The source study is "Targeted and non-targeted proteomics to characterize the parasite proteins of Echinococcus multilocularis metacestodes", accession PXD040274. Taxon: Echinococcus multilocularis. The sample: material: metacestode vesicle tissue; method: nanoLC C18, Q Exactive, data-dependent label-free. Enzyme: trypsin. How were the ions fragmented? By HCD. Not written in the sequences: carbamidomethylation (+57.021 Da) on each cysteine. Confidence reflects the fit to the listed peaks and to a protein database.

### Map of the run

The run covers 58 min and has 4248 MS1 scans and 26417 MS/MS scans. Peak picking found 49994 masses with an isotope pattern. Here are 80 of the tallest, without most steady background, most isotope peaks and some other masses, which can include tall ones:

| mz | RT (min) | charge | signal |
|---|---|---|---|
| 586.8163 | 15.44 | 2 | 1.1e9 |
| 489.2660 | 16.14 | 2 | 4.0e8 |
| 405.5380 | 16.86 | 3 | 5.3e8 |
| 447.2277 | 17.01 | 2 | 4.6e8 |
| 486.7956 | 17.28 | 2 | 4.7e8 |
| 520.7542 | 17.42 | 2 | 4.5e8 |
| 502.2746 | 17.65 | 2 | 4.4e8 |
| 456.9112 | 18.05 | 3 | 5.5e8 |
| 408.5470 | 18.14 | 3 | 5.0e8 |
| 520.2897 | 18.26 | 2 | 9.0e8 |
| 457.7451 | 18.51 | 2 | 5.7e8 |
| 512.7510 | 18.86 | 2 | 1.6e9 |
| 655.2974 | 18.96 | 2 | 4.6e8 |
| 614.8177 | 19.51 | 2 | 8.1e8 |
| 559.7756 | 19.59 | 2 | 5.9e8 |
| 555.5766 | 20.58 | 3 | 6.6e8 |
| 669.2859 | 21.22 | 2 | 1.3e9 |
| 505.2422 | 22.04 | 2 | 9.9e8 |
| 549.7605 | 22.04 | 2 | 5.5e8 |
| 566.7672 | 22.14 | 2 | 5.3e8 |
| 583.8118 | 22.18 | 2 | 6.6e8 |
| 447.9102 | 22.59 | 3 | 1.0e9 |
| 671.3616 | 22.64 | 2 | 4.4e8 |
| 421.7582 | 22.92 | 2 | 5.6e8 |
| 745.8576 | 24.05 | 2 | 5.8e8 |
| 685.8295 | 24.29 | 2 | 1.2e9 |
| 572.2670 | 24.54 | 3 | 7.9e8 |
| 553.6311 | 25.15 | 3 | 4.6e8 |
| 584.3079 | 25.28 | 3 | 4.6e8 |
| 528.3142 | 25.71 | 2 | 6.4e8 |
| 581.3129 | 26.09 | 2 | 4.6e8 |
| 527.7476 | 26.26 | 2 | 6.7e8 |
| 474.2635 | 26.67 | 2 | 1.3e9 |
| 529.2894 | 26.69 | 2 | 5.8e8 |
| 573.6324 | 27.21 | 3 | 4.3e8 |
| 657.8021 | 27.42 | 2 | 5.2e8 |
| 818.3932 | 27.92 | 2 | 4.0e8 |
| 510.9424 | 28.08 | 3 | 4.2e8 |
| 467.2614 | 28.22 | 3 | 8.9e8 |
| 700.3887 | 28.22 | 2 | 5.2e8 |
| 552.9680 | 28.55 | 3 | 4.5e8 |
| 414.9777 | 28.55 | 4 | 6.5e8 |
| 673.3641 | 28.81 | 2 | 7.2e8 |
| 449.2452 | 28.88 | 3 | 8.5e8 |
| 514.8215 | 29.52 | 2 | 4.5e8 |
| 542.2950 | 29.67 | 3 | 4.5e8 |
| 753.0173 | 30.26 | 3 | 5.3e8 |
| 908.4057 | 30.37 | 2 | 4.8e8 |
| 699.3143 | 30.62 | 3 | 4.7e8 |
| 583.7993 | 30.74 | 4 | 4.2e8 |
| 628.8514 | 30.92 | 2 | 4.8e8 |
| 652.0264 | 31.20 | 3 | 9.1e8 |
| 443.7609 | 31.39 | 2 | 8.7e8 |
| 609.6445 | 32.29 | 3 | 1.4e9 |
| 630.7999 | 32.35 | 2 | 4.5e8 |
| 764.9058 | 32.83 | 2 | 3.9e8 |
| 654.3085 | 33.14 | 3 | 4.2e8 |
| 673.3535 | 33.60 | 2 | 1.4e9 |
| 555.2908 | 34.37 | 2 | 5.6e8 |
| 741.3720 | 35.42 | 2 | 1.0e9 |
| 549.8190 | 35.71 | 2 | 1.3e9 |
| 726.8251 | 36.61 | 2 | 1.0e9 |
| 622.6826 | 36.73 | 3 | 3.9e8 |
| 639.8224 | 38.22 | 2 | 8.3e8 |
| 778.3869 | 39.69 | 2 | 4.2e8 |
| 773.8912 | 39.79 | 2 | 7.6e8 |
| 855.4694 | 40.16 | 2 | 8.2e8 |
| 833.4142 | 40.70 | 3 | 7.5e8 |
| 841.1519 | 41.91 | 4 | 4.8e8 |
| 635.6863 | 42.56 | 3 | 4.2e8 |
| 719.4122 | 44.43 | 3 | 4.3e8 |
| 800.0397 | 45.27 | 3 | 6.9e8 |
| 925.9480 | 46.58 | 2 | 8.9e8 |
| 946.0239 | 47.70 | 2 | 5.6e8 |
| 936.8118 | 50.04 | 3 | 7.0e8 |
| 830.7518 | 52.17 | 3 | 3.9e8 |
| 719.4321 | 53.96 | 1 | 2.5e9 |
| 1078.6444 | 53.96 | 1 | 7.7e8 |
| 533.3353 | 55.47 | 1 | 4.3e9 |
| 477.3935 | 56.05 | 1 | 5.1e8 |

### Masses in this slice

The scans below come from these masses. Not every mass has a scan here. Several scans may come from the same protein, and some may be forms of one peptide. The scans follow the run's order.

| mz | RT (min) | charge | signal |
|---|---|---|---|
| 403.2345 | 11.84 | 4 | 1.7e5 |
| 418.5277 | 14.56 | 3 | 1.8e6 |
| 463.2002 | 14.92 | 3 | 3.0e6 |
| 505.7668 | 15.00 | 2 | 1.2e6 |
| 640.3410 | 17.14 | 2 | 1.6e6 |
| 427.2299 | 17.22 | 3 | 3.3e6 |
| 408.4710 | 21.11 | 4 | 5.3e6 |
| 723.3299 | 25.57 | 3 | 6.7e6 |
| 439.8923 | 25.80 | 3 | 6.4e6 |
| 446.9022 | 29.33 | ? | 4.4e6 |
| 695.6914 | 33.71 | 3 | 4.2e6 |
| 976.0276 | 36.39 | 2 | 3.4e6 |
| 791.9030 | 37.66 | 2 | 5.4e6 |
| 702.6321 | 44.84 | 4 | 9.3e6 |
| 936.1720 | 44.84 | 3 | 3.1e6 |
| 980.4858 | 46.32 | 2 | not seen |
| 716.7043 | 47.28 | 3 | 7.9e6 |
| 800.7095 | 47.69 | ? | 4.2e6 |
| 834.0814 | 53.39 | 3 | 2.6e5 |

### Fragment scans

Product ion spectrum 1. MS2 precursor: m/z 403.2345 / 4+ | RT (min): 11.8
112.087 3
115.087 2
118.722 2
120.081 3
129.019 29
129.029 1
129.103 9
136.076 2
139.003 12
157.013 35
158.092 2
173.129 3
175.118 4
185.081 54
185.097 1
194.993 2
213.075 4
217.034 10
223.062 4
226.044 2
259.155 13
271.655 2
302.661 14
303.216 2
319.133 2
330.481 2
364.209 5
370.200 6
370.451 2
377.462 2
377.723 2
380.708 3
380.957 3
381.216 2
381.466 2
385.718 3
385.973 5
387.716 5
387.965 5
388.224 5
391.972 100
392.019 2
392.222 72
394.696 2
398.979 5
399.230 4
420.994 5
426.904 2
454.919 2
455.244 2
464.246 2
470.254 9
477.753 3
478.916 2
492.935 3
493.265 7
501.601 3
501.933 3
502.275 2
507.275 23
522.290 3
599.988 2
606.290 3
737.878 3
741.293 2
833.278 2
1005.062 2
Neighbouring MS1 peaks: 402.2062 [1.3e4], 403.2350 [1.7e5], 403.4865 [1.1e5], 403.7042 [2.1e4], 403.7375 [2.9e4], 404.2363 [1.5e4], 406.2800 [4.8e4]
Assignment: no reliable match

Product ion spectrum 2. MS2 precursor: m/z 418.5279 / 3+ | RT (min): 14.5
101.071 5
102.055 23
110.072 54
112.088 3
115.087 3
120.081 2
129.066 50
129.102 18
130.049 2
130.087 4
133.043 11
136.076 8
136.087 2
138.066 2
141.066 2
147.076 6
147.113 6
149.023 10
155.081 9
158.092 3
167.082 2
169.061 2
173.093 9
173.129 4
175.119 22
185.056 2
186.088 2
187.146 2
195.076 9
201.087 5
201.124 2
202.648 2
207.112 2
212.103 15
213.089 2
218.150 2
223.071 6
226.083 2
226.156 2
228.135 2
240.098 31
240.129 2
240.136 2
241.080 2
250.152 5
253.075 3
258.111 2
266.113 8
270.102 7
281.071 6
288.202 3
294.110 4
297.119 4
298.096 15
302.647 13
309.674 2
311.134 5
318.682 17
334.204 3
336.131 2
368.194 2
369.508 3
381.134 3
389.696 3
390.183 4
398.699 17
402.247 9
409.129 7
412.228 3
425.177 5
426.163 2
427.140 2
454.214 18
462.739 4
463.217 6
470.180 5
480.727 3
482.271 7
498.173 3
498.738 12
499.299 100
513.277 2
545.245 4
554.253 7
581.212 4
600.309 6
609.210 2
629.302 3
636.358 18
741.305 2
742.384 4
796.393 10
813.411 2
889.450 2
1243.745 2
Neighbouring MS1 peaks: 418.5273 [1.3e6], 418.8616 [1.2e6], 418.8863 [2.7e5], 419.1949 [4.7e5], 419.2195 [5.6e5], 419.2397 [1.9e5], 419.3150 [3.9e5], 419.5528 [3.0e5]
Assignment: EQAECHPNIR (99%)
Annotation:
101.071	immonium Q
102.055	a1
110.072	immonium H
112.088	immonium R-NH3
133.043	immonium C(cam)
158.092	y1-NH3
173.093	int(AE-CO)
175.119	y1
201.087	int(AE)
212.103	int(PN)
228.135	int(NI)
240.098	b2-H2O
241.080	b2-NH3
250.152	y4++
258.111	b2
270.102	int(CH-CO)
288.202	y2
298.096	int(CH)
311.134	b3-H2O
318.682	y5++
390.183	y6-NH3++
398.699	y6++
402.247	y3
409.129	int(ECH-H2O)
427.140	int(ECH)
454.214	y7-H2O++
463.217	y7++
482.271	y4-NH3
498.173	int(AECH)
498.738	y8++
499.299	y4
554.253	y9-NH3++
636.358	y5
796.393	y6

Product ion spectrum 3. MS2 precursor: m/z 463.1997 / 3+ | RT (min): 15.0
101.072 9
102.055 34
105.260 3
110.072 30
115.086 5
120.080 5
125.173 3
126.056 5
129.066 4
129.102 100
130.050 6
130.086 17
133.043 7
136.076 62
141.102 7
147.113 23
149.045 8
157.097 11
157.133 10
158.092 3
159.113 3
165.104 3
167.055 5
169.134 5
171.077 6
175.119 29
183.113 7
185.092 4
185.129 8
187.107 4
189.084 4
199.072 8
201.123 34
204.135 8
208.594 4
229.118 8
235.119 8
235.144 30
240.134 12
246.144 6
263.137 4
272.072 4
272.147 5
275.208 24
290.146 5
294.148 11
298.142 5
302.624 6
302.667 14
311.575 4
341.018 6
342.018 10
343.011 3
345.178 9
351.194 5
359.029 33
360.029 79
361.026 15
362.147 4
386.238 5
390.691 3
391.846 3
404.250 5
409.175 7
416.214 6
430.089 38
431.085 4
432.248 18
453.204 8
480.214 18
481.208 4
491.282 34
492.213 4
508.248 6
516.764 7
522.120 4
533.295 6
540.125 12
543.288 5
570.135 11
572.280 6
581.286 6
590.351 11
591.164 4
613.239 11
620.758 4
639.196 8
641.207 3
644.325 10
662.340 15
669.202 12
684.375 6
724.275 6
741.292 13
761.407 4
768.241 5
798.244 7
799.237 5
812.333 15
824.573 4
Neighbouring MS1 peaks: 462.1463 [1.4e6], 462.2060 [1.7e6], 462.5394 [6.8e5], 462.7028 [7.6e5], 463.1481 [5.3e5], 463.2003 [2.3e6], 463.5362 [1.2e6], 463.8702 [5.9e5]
Assignment: unknown

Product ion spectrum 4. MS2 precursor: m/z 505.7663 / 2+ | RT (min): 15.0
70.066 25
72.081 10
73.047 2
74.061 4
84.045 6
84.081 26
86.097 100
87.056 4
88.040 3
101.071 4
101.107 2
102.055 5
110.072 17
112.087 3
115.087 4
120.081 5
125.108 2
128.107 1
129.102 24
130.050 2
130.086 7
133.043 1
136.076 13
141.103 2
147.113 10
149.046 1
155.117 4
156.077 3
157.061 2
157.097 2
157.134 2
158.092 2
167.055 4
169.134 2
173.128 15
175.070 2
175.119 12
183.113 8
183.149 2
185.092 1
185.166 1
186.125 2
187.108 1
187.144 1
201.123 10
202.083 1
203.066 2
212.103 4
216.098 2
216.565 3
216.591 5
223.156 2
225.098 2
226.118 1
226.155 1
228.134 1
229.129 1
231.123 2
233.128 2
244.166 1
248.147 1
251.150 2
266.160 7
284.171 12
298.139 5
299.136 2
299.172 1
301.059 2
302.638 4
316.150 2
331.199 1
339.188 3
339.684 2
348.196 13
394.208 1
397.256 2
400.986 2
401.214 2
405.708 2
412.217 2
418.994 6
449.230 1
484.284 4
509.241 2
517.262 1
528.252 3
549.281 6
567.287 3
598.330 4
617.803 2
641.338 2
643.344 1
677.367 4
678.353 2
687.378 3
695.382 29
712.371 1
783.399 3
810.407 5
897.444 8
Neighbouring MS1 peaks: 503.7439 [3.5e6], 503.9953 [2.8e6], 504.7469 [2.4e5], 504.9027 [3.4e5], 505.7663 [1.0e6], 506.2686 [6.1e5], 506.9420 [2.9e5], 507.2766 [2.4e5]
Assignment: LSDPNSLHK (99%)
Annotation:
70.066	immonium P
84.081	immonium K-NH3
86.097	immonium L/I
87.056	immonium N
88.040	immonium D
101.107	immonium K
110.072	immonium H
129.102	y1-H2O
130.086	y1-NH3
147.113	y1
173.128	a2
175.070	int(SD-CO)
183.113	b2-H2O
201.123	b2
202.083	int(NS)
203.066	int(SD)
212.103	int(PN)
223.156	int(LH-CO)
251.150	int(LH)
266.160	y2-H2O
284.171	y2
298.139	b3-H2O
299.136	int(PNS)
316.150	b3
339.188	y6-H2O++
339.684	y6-NH3++
348.196	y6++
397.256	y3
405.708	y7++
412.217	int(PNSL)
449.230	y8++
484.284	y4
509.241	b5-H2O
549.281	int(PNSLH)
598.330	y5
677.367	y6-H2O
678.353	y6-NH3
695.382	y6
810.407	y7
897.444	y8

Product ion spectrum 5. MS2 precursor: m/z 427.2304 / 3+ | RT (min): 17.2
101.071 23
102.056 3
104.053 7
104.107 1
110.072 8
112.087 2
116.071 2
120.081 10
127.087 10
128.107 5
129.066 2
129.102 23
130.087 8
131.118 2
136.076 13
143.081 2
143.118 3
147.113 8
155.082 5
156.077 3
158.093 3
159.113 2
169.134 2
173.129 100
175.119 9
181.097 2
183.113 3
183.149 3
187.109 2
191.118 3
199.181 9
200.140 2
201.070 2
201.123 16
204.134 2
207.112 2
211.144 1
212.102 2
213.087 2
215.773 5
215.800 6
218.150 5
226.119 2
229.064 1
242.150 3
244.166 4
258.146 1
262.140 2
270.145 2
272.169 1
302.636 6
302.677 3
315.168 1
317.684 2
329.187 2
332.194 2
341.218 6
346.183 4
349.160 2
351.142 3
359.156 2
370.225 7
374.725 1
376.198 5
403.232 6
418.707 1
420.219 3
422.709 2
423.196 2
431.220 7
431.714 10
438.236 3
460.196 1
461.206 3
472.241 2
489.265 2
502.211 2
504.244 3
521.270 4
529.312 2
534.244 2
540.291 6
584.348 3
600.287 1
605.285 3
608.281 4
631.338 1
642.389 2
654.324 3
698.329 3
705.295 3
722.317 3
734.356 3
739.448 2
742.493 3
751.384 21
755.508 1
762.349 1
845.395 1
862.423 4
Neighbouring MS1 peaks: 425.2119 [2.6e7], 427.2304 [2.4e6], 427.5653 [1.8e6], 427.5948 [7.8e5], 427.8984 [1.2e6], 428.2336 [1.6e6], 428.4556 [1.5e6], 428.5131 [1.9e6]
Assignment: SLSLQPNHANAK (99%)
Annotation:
101.071	immonium Q
110.072	immonium H
129.102	y1-H2O
130.087	y1-NH3
147.113	y1
173.129	a2
183.113	b2-H2O
200.140	y2-H2O
201.123	b2
212.102	int(PN)
218.150	y2
226.119	int(QP)
242.150	int(LQ)
270.145	b3-H2O
315.168	y3-NH3
332.194	y3
349.160	int(PNH)
376.198	y7++
403.232	y4
431.714	y8-NH3++
534.244	int(PNHAN)
540.291	y5
605.285	int(PNHANA)
734.356	y7-NH3
751.384	y7
862.423	y8-NH3

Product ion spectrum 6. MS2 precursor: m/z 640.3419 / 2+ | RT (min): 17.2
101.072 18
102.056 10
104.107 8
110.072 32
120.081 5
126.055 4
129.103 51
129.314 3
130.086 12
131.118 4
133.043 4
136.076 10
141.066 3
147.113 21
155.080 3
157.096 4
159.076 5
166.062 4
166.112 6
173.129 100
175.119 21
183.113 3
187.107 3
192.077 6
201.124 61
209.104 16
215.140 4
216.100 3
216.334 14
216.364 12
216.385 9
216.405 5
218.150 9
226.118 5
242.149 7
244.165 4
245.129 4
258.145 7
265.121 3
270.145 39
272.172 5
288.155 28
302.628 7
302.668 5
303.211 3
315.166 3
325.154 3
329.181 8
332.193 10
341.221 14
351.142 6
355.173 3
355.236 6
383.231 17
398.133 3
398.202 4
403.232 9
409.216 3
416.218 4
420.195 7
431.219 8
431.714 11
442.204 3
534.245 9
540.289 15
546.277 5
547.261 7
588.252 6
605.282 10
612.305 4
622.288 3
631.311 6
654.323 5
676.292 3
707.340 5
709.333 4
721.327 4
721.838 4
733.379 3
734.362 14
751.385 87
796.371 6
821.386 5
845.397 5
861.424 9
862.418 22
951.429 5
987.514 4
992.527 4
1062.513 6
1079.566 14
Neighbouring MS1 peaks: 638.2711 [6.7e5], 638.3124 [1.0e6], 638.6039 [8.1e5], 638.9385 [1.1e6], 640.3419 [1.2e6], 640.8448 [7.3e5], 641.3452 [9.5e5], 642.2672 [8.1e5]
The same neutral mass as scan 5, at another charge and at about the same time. The peaks in common include scan 5's b2, y1, y2, y3, y4, y5 and y7.
Assignment: SLSLQPNHANAK (99%)
Annotation:
101.072	immonium Q
110.072	immonium H
129.103	y1-H2O
130.086	y1-NH3
147.113	y1
173.129	a2
183.113	b2-H2O
201.124	b2
209.104	int(HA)
218.150	y2
226.118	int(QP)
242.149	int(LQ)
270.145	b3-H2O
288.155	b3
315.166	y3-NH3
329.181	int(SLQ)
332.193	y3
383.231	b4-H2O
403.232	y4
431.714	y8-NH3++
534.245	int(PNHAN)
540.289	y5
605.282	int(PNHANA)
734.362	y7-NH3
751.385	y7
862.418	y8-NH3
992.527	y9
1079.566	y10

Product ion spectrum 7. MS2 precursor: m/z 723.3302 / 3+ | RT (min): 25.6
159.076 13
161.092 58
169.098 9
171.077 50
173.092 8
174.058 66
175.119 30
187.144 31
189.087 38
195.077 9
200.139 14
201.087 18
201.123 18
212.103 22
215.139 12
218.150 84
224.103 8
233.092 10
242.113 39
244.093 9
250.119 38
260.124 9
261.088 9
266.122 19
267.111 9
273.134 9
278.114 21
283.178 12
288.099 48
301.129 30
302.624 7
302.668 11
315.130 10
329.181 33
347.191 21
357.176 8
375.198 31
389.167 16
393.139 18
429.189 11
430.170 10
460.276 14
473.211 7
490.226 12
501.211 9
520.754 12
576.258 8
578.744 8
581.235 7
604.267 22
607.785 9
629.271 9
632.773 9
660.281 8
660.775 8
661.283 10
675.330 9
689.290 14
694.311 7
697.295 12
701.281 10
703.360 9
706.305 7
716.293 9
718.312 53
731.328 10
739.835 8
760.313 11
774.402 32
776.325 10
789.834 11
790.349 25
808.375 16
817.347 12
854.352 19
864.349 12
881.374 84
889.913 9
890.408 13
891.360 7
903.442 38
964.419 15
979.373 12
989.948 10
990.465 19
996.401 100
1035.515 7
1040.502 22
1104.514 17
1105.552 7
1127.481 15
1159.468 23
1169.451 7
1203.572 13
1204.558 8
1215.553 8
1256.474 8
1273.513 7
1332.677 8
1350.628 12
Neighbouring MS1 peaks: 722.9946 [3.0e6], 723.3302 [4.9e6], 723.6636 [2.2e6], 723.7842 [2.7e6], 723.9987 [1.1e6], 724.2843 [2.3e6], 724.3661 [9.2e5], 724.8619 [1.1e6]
Assignment: TSAEYHQFYHEANEIEAK picked at isotope +1 (99%)
Annotation:
161.092	a2
171.077	b2-H2O
189.087	b2
200.139	y2-H2O
201.123	y2-NH3
218.150	y2
242.113	b3-H2O
260.124	b3
315.130	int(EAN)
329.181	y3-H2O
347.191	y3
357.176	int(NEI)
389.167	b4
429.189	int(YHQ)
430.170	int(EYH)
460.276	y4
501.211	int(AEYH)
520.754	y9++
576.258	int(YHQF)
632.773	b10++
689.290	b6
697.295	b11++
703.360	y6
731.328	y12-NH3++
774.402	y7
789.834	b13++
808.375	y13++
817.347	b7
854.352	b14++
889.913	y14++
890.408	y14++ isotope
903.442	y8
964.419	b8
989.948	y16++
1040.502	y9
1127.481	b9
1203.572	y10
1350.628	y11

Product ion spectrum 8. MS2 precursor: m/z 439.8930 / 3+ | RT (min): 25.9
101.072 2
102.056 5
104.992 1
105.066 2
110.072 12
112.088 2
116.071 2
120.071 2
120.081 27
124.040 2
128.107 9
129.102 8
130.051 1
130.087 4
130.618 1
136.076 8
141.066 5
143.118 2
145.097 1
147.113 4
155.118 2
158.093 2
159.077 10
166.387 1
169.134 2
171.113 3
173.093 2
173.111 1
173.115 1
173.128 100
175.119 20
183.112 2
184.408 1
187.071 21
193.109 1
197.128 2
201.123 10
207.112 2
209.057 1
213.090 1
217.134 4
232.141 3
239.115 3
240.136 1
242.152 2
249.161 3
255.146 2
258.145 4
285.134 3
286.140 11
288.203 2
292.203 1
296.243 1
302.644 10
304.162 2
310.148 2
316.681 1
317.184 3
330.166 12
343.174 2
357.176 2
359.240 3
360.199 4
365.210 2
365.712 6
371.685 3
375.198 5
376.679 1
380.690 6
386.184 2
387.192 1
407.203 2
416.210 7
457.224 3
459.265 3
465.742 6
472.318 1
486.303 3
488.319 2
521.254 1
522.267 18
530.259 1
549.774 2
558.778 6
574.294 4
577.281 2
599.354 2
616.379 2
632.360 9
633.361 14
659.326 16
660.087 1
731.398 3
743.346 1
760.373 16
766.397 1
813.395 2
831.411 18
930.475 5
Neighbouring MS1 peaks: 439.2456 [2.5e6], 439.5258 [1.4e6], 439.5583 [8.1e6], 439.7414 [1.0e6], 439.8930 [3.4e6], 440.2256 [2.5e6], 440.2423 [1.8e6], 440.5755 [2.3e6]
Assignment: SIGEVATHFAER picked at isotope +1 (99%)
Annotation:
102.056	immonium E
110.072	immonium H
112.088	immonium R-NH3
120.081	immonium F
143.118	int(IG-CO)
145.097	int(AT-CO)
158.093	y1-NH3
159.077	int(GE-CO)
171.113	int(IG)
173.093	int(AT)
173.128	a2
175.119	y1
183.112	b2-H2O
187.071	int(GE)
201.123	b2
239.115	int(TH)
240.136	b3-H2O
258.145	b3
285.134	int(HF)
286.140	int(GEV)
304.162	y2
330.166	y5++
357.176	int(GEVA)
371.685	y6-H2O++
375.198	y3
380.690	y6++
386.184	int(THF)
407.203	y7-H2O++
416.210	y7++
465.742	y8++
521.254	y9-H2O++
522.267	y4
530.259	y9++
549.774	y10-H2O++
558.778	y10++
659.326	y5
743.346	y6-NH3
760.373	y6
813.395	y7-H2O
831.411	y7
930.475	y8

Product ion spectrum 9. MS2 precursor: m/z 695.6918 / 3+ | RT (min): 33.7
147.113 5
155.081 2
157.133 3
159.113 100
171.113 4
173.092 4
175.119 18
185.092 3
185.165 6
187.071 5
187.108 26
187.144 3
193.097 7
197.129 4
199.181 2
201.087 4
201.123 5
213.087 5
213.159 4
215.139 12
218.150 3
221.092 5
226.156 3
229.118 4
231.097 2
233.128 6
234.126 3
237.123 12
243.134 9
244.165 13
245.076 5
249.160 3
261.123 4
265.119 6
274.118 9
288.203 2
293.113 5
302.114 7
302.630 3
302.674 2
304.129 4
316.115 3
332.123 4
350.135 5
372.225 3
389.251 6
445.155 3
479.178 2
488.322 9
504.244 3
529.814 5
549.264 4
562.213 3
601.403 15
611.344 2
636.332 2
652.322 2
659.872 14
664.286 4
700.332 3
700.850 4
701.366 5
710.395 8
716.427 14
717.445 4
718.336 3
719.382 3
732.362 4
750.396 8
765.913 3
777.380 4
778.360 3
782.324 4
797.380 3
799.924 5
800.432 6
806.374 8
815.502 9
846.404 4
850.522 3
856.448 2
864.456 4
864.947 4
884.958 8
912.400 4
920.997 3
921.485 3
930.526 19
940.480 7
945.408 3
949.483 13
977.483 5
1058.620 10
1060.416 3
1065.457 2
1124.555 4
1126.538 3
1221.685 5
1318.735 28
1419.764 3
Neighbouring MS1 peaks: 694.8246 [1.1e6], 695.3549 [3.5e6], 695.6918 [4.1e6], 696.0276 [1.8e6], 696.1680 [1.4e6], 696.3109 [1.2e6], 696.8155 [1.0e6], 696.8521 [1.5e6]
Assignment: SVEGYETPYKDVDIVTIR picked at isotope +1 (99%)
Annotation:
159.113	a2
175.119	y1
185.165	int(IV-CO)
187.071	int(EG)
187.108	b2
187.144	int(TI-CO)
193.097	int(GY-CO)
197.129	int(TI-H2O)
201.123	int(VT)
213.087	int(ET-H2O)
213.159	int(IV)
215.139	int(TI)
221.092	int(GY)
229.118	int(VE)
231.097	int(ET)
233.128	int(PY-CO)
261.123	int(PY)
265.119	int(YE-CO)
288.203	y2
293.113	int(YE)
332.123	int(EGY-H2O)
350.135	int(EGY)
372.225	y3-NH3
389.251	y3
479.178	int(EGYE)
488.322	y4
504.244	int(PYKD)
529.814	y9++
601.403	y5
611.344	y10++
659.872	y11++
710.395	y12++
716.427	y6
718.336	int(PYKDVD)
765.913	y13-H2O++
815.502	y7
856.448	y14++
884.958	y15++
930.526	y8
940.480	y16-H2O++
949.483	y16++
1058.620	y9
1221.685	y10
1318.735	y11

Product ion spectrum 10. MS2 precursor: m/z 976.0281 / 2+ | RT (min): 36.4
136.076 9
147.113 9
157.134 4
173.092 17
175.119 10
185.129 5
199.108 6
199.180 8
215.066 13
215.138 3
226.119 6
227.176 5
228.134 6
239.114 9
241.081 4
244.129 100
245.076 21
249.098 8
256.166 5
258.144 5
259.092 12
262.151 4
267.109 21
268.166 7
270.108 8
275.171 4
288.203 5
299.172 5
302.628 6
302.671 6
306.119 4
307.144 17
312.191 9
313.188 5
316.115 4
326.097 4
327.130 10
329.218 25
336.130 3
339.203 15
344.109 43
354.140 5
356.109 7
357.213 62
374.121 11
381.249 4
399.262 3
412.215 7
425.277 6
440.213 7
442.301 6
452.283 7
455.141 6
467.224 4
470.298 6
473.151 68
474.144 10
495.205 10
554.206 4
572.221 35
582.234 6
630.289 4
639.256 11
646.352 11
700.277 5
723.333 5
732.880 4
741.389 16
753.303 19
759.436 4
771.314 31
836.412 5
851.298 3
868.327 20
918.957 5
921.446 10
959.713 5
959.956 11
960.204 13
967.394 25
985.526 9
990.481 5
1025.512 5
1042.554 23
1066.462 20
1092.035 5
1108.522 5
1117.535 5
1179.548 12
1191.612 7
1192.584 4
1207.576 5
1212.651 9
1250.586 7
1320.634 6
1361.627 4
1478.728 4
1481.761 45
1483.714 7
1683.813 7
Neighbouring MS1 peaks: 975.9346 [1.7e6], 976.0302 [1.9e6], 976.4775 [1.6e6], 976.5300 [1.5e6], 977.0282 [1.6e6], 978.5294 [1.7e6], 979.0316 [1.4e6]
Assignment: TAALIPGDGIGPEISNAVQK (99%)
Annotation:
147.113	y1
173.092	b2
226.119	b3-H2O
228.134	int(GIG)
244.129	b3
256.166	int(AAL)
258.144	y2-NH3
268.166	int(IPG)
270.108	int(PGD)
275.171	y2
299.172	int(AVQ)
327.130	int(PGDG)
329.218	a4
339.203	b4-H2O
357.213	b4
381.249	int(LIPG)
440.213	int(PGDGI)
442.301	a5
452.283	b5-H2O
470.298	b5
646.352	y6
741.389	y15++
759.436	y7
985.526	y9
1042.554	y10
1212.651	y12
1481.761	y15

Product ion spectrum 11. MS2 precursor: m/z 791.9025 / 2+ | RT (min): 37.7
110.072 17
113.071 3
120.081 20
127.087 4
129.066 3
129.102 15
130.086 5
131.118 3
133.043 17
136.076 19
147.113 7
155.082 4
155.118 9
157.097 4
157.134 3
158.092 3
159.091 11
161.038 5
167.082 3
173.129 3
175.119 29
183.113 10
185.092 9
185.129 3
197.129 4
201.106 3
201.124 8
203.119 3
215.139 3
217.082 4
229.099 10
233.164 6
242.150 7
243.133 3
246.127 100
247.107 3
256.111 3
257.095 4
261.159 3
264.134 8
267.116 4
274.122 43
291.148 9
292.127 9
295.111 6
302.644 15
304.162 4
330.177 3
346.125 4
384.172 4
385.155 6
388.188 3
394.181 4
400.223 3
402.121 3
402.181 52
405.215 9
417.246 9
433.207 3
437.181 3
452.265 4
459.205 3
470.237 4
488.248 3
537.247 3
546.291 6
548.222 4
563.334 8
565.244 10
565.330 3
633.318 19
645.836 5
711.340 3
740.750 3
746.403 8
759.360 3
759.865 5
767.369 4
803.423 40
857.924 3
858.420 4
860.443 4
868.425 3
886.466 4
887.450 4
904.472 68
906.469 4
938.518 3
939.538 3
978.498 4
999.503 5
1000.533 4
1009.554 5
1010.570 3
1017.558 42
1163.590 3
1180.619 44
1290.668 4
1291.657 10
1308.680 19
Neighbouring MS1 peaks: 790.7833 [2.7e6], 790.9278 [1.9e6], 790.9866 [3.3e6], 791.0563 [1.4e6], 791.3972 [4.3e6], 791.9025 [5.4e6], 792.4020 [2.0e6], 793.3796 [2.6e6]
Assignment: CLQYLTGISELER picked at isotope +1 (99%)
Annotation:
133.043	a1
136.076	immonium Y
158.092	y1-NH3
173.129	int(IS-CO)
175.119	y1
183.113	int(IS-H2O)
197.129	int(LT-H2O)
201.124	int(IS)
215.139	int(LT)
217.082	int(SE)
242.150	int(LQ)
243.133	int(EL)
246.127	a2
256.111	b2-H2O
264.134	int(QY-CO)
274.122	b2
292.127	int(QY)
304.162	y2
384.172	b3-H2O
385.155	b3-NH3
400.223	y3-NH3
402.181	b3
405.215	int(LQY)
417.246	y3
459.205	int(SELE)
537.247	a4
546.291	y4
548.222	b4-NH3
565.244	b4
633.318	y5
645.836	y11-H2O++
746.403	y6
803.423	y7
886.466	y8-H2O
887.450	y8-NH3
904.472	y8
1000.533	y9-NH3
1017.558	y9
1163.590	y10-NH3
1180.619	y10
1290.668	y11-H2O
1291.657	y11-NH3
1308.680	y11

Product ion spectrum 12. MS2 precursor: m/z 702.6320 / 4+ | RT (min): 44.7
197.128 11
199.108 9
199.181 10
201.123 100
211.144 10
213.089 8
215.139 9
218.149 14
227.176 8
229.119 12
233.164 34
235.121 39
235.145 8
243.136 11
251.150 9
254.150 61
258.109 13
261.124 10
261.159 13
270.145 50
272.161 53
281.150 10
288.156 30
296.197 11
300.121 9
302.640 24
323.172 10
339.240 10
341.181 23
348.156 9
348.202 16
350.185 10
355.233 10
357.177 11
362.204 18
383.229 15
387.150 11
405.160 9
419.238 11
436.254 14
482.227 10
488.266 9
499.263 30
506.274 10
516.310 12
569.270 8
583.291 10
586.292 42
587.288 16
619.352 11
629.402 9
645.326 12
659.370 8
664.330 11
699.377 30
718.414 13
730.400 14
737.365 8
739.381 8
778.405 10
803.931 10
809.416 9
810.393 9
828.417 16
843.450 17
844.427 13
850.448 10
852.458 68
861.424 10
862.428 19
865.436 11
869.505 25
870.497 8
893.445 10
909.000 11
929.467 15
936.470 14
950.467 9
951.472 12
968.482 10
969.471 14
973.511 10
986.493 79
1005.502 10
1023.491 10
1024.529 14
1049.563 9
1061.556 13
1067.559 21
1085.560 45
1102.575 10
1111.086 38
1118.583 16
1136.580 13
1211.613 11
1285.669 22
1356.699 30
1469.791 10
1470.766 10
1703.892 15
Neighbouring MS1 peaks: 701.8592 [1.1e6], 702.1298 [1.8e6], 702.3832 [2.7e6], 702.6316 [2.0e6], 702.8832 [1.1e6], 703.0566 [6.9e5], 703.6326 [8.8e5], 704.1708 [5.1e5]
Assignment: IASLSLSSTELPHLASIVGTELSHNTK picked at isotope +2 (98%)
Annotation:
201.123	int(SL)
211.144	int(LP)
215.139	int(EL-CO)
235.121	int(PH)
243.136	int(EL)
251.150	int(HL)
254.150	b3-H2O
270.145	int(SLS-H2O)
272.161	b3
288.156	int(SLS)
341.181	y6-H2O++
348.202	int(LPH)
362.204	y3
405.160	int(SSTE)
419.238	int(PHLA)
482.227	y4-NH3
499.263	y4
506.274	int(PHLAS)
569.270	y5-NH3
586.292	y5
619.352	int(PHLASI)
699.377	y6
803.931	y15++
828.417	y7
843.450	y16-H2O++
852.458	y16++
909.000	y17++
929.467	y8
968.482	y9-H2O
969.471	y9-NH3
973.511	y18++
986.493	y9
1067.559	y20++
1085.560	y10
1102.575	y21-NH3++
1111.086	y21++
1285.669	y12
1356.699	y13
1469.791	y14
1703.892	y16

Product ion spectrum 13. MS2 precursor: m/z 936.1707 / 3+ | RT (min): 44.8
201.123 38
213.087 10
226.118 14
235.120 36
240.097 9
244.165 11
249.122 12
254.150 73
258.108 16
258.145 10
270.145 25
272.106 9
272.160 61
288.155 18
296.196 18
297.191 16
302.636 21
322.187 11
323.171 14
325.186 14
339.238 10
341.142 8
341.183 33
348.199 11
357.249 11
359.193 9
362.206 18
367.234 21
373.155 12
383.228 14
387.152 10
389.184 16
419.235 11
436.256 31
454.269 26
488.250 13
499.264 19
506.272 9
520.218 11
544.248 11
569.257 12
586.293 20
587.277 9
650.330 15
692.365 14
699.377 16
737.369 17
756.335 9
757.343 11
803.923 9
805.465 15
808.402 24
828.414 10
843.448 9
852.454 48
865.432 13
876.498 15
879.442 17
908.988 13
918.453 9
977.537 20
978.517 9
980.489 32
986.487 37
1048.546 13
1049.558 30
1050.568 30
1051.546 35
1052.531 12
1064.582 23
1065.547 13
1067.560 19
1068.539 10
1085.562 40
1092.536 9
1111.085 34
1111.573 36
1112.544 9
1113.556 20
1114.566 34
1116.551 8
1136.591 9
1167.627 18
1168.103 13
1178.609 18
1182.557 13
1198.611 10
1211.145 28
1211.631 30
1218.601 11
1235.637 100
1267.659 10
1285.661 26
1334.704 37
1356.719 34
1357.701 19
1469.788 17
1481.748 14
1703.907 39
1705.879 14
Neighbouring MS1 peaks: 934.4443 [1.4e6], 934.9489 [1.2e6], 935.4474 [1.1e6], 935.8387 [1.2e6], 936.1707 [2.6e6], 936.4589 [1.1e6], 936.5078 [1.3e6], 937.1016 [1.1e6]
Assignment: IASLSLSSTELPHLASIVGTELSHNTK picked at isotope +1 (99%)
Annotation:
244.165	a3
254.150	b3-H2O
258.145	int(VGT)
270.145	int(SLS-H2O)
272.160	b3
288.155	int(SLS)
322.187	int(HLA)
341.183	y6-H2O++
359.193	int(ASLS)
362.206	y3
367.234	b4-H2O
454.269	b5-H2O
499.264	y4
506.272	int(PHLAS)
569.257	y5-NH3
586.293	y5
699.377	y6
803.923	y15++
828.414	y7
843.448	y16-H2O++
852.454	y16++
908.988	y17++
986.487	y9
1067.560	y20++
1068.539	y10-NH3
1085.562	y10
1111.085	y21++
1167.627	y22++
1211.145	y23++
1267.659	y24++
1285.661	y12
1356.719	y13
1469.788	y14
1703.907	y16

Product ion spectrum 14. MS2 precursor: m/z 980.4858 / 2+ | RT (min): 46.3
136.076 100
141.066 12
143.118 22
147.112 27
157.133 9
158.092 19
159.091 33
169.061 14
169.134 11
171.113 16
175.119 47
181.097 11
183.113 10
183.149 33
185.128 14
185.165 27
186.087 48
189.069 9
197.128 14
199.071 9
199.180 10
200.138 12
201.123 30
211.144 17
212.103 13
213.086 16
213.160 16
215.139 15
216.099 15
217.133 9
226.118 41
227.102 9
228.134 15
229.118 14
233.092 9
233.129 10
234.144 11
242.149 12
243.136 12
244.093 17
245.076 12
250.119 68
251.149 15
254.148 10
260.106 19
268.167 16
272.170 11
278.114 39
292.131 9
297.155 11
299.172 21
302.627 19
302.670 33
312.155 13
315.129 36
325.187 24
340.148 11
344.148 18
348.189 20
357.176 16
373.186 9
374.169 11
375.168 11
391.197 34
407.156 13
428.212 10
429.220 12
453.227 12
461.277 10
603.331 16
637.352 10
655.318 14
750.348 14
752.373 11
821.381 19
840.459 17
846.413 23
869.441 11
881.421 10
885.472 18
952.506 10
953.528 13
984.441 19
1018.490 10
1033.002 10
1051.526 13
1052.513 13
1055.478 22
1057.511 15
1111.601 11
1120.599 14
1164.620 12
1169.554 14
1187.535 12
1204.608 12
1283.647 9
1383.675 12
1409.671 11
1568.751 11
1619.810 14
Assignment: NYLGQ(+0.98)TLLAYACELNSK picked at isotope +1 (75%); alternatively NYLGQTLLAYACELNSK picked at isotope +2 (15%)
Annotation (top candidate):
136.076	immonium Y
147.112	y1
234.144	y2
250.119	a2
260.106	b2-H2O
278.114	b2
348.189	y3
357.176	int(ELN)
373.186	b3-H2O
374.169	b3-NH3
391.197	b3
461.277	y4
750.348	y6
821.381	y7
984.441	y8
1055.478	y9
1568.751	y14

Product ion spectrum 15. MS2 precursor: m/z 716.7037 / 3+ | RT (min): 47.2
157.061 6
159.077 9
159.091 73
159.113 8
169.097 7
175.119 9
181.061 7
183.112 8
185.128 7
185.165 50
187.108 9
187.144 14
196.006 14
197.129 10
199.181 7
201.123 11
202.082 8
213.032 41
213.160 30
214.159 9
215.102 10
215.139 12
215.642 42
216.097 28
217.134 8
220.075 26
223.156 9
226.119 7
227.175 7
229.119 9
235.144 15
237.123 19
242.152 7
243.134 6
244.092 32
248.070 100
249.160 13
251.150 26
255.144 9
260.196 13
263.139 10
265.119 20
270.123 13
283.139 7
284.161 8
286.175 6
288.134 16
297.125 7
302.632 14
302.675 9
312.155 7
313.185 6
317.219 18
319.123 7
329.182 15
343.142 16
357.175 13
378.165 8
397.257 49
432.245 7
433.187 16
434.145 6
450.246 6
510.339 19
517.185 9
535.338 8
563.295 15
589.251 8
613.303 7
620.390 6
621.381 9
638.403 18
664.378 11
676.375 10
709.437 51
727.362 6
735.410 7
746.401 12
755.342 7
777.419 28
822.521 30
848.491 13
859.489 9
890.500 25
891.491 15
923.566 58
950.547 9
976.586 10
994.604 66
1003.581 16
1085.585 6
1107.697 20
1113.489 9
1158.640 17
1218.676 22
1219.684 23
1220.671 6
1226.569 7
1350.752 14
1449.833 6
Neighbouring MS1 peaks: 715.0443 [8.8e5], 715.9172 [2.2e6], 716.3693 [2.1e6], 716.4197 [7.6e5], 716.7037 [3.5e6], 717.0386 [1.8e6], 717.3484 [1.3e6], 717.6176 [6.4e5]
Assignment: SCWTYVDQLATLAQIHLK picked at isotope +1 (99%)
Annotation:
159.091	immonium W
220.075	a2
248.070	b2
260.196	y2
286.175	int(LAT)
313.185	int(QLA)
357.175	int(DQL)
378.165	int(YVD)
397.257	y3
434.145	b3
450.246	int(AQIH)
510.339	y4
517.185	b4-H2O
621.381	y5-NH3
638.403	y5
709.437	y6
822.521	y7
848.491	y15-H2O++
923.566	y8
976.586	y9-H2O
994.604	y9
1107.697	y10
1350.752	y12
1449.833	y13

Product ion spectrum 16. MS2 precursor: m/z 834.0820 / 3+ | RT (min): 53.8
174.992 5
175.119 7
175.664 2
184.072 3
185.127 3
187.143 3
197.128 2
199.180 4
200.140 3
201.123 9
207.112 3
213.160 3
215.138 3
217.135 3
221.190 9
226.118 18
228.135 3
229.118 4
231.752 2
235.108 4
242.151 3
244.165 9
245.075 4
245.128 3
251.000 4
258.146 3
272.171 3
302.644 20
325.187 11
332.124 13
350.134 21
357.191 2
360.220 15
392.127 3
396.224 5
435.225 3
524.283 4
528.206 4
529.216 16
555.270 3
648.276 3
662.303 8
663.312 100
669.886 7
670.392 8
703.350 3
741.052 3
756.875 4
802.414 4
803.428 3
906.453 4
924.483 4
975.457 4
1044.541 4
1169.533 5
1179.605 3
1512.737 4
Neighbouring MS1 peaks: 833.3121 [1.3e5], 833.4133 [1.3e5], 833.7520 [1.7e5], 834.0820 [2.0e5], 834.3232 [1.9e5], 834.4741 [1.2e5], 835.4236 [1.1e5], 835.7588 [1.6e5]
Assignment: unassigned

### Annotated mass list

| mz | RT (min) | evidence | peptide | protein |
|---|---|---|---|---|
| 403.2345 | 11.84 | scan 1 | no label | - |
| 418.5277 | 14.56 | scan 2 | EQAECHPNIR | Isocitrate dehydrogenase [NAD] subunit, mitochondrial (A0A068XZT3) |
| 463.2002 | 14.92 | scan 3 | no label | - |
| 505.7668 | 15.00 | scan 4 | LSDPNSLHK | Expressed conserved protein (A0A068Y8B9) |
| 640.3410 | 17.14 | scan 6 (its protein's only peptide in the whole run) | SLSLQPNHANAK | Tetratricopeptide repeat protein 14 (A0A068XZ07) (rests on one peptide) |
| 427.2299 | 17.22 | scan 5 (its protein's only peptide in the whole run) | SLSLQPNHANAK | Tetratricopeptide repeat protein 14 (A0A068XZ07) (rests on one peptide) |
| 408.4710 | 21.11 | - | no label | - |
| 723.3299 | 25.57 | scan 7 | TSAEYHQFYHEANEIEAK picked at isotope +1 | Expressed conserved protein (A0A068Y8B9) |
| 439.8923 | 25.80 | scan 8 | SIGEVATHFAER picked at isotope +1 | Expressed conserved protein (A0A068Y8B9) |
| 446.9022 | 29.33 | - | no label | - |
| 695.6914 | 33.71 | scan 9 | SVEGYETPYKDVDIVTIR picked at isotope +1 | Isocitrate dehydrogenase [NAD] subunit, mitochondrial (A0A068XZT3) |
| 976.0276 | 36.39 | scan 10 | TAALIPGDGIGPEISNAVQK | Isocitrate dehydrogenase [NAD] subunit, mitochondrial (A0A068XZT3) |
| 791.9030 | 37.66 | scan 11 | CLQYLTGISELER picked at isotope +1 | Expressed conserved protein (A0A068Y8B9) |
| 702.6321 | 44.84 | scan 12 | IASLSLSSTELPHLASIVGTELSHNTK picked at isotope +2 | Expressed conserved protein (A0A068Y8B9) |
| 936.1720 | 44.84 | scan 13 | IASLSLSSTELPHLASIVGTELSHNTK picked at isotope +1 | Expressed conserved protein (A0A068Y8B9) |
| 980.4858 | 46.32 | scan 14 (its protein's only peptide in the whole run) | NYLGQ(+0.98)TLLAYACELNSK picked at isotope +1 (uncertain) | Tetratricopeptide repeat protein 14 (A0A068XZ07) (rests on one peptide) |
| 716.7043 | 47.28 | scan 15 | SCWTYVDQLATLAQIHLK picked at isotope +1 | Expressed conserved protein (A0A068Y8B9) |
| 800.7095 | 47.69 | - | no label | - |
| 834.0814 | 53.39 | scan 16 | no label | - |

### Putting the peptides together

- Scans 2, 9 and 10: 3 peptides of Isocitrate dehydrogenase [NAD] subunit, mitochondrial (EmuJ_000344100, A0A068XZT3). These scans cover residues 28-47, 124-141 and 212-221 of its 361 residues.
- Scans 4, 7, 8, 11, 12, 13 and 15: 6 peptides of Expressed conserved protein (EmuJ_000701500, A0A068Y8B9). These scans cover residues 55-106, 110-118 and 132-167 of its 3195 residues.
- Scans 5, 6 and 14: 2 peptides of Tetratricopeptide repeat protein 14 (EmuJ_000497000, A0A068XZ07). These scans cover residues 363-391 of its 952 residues.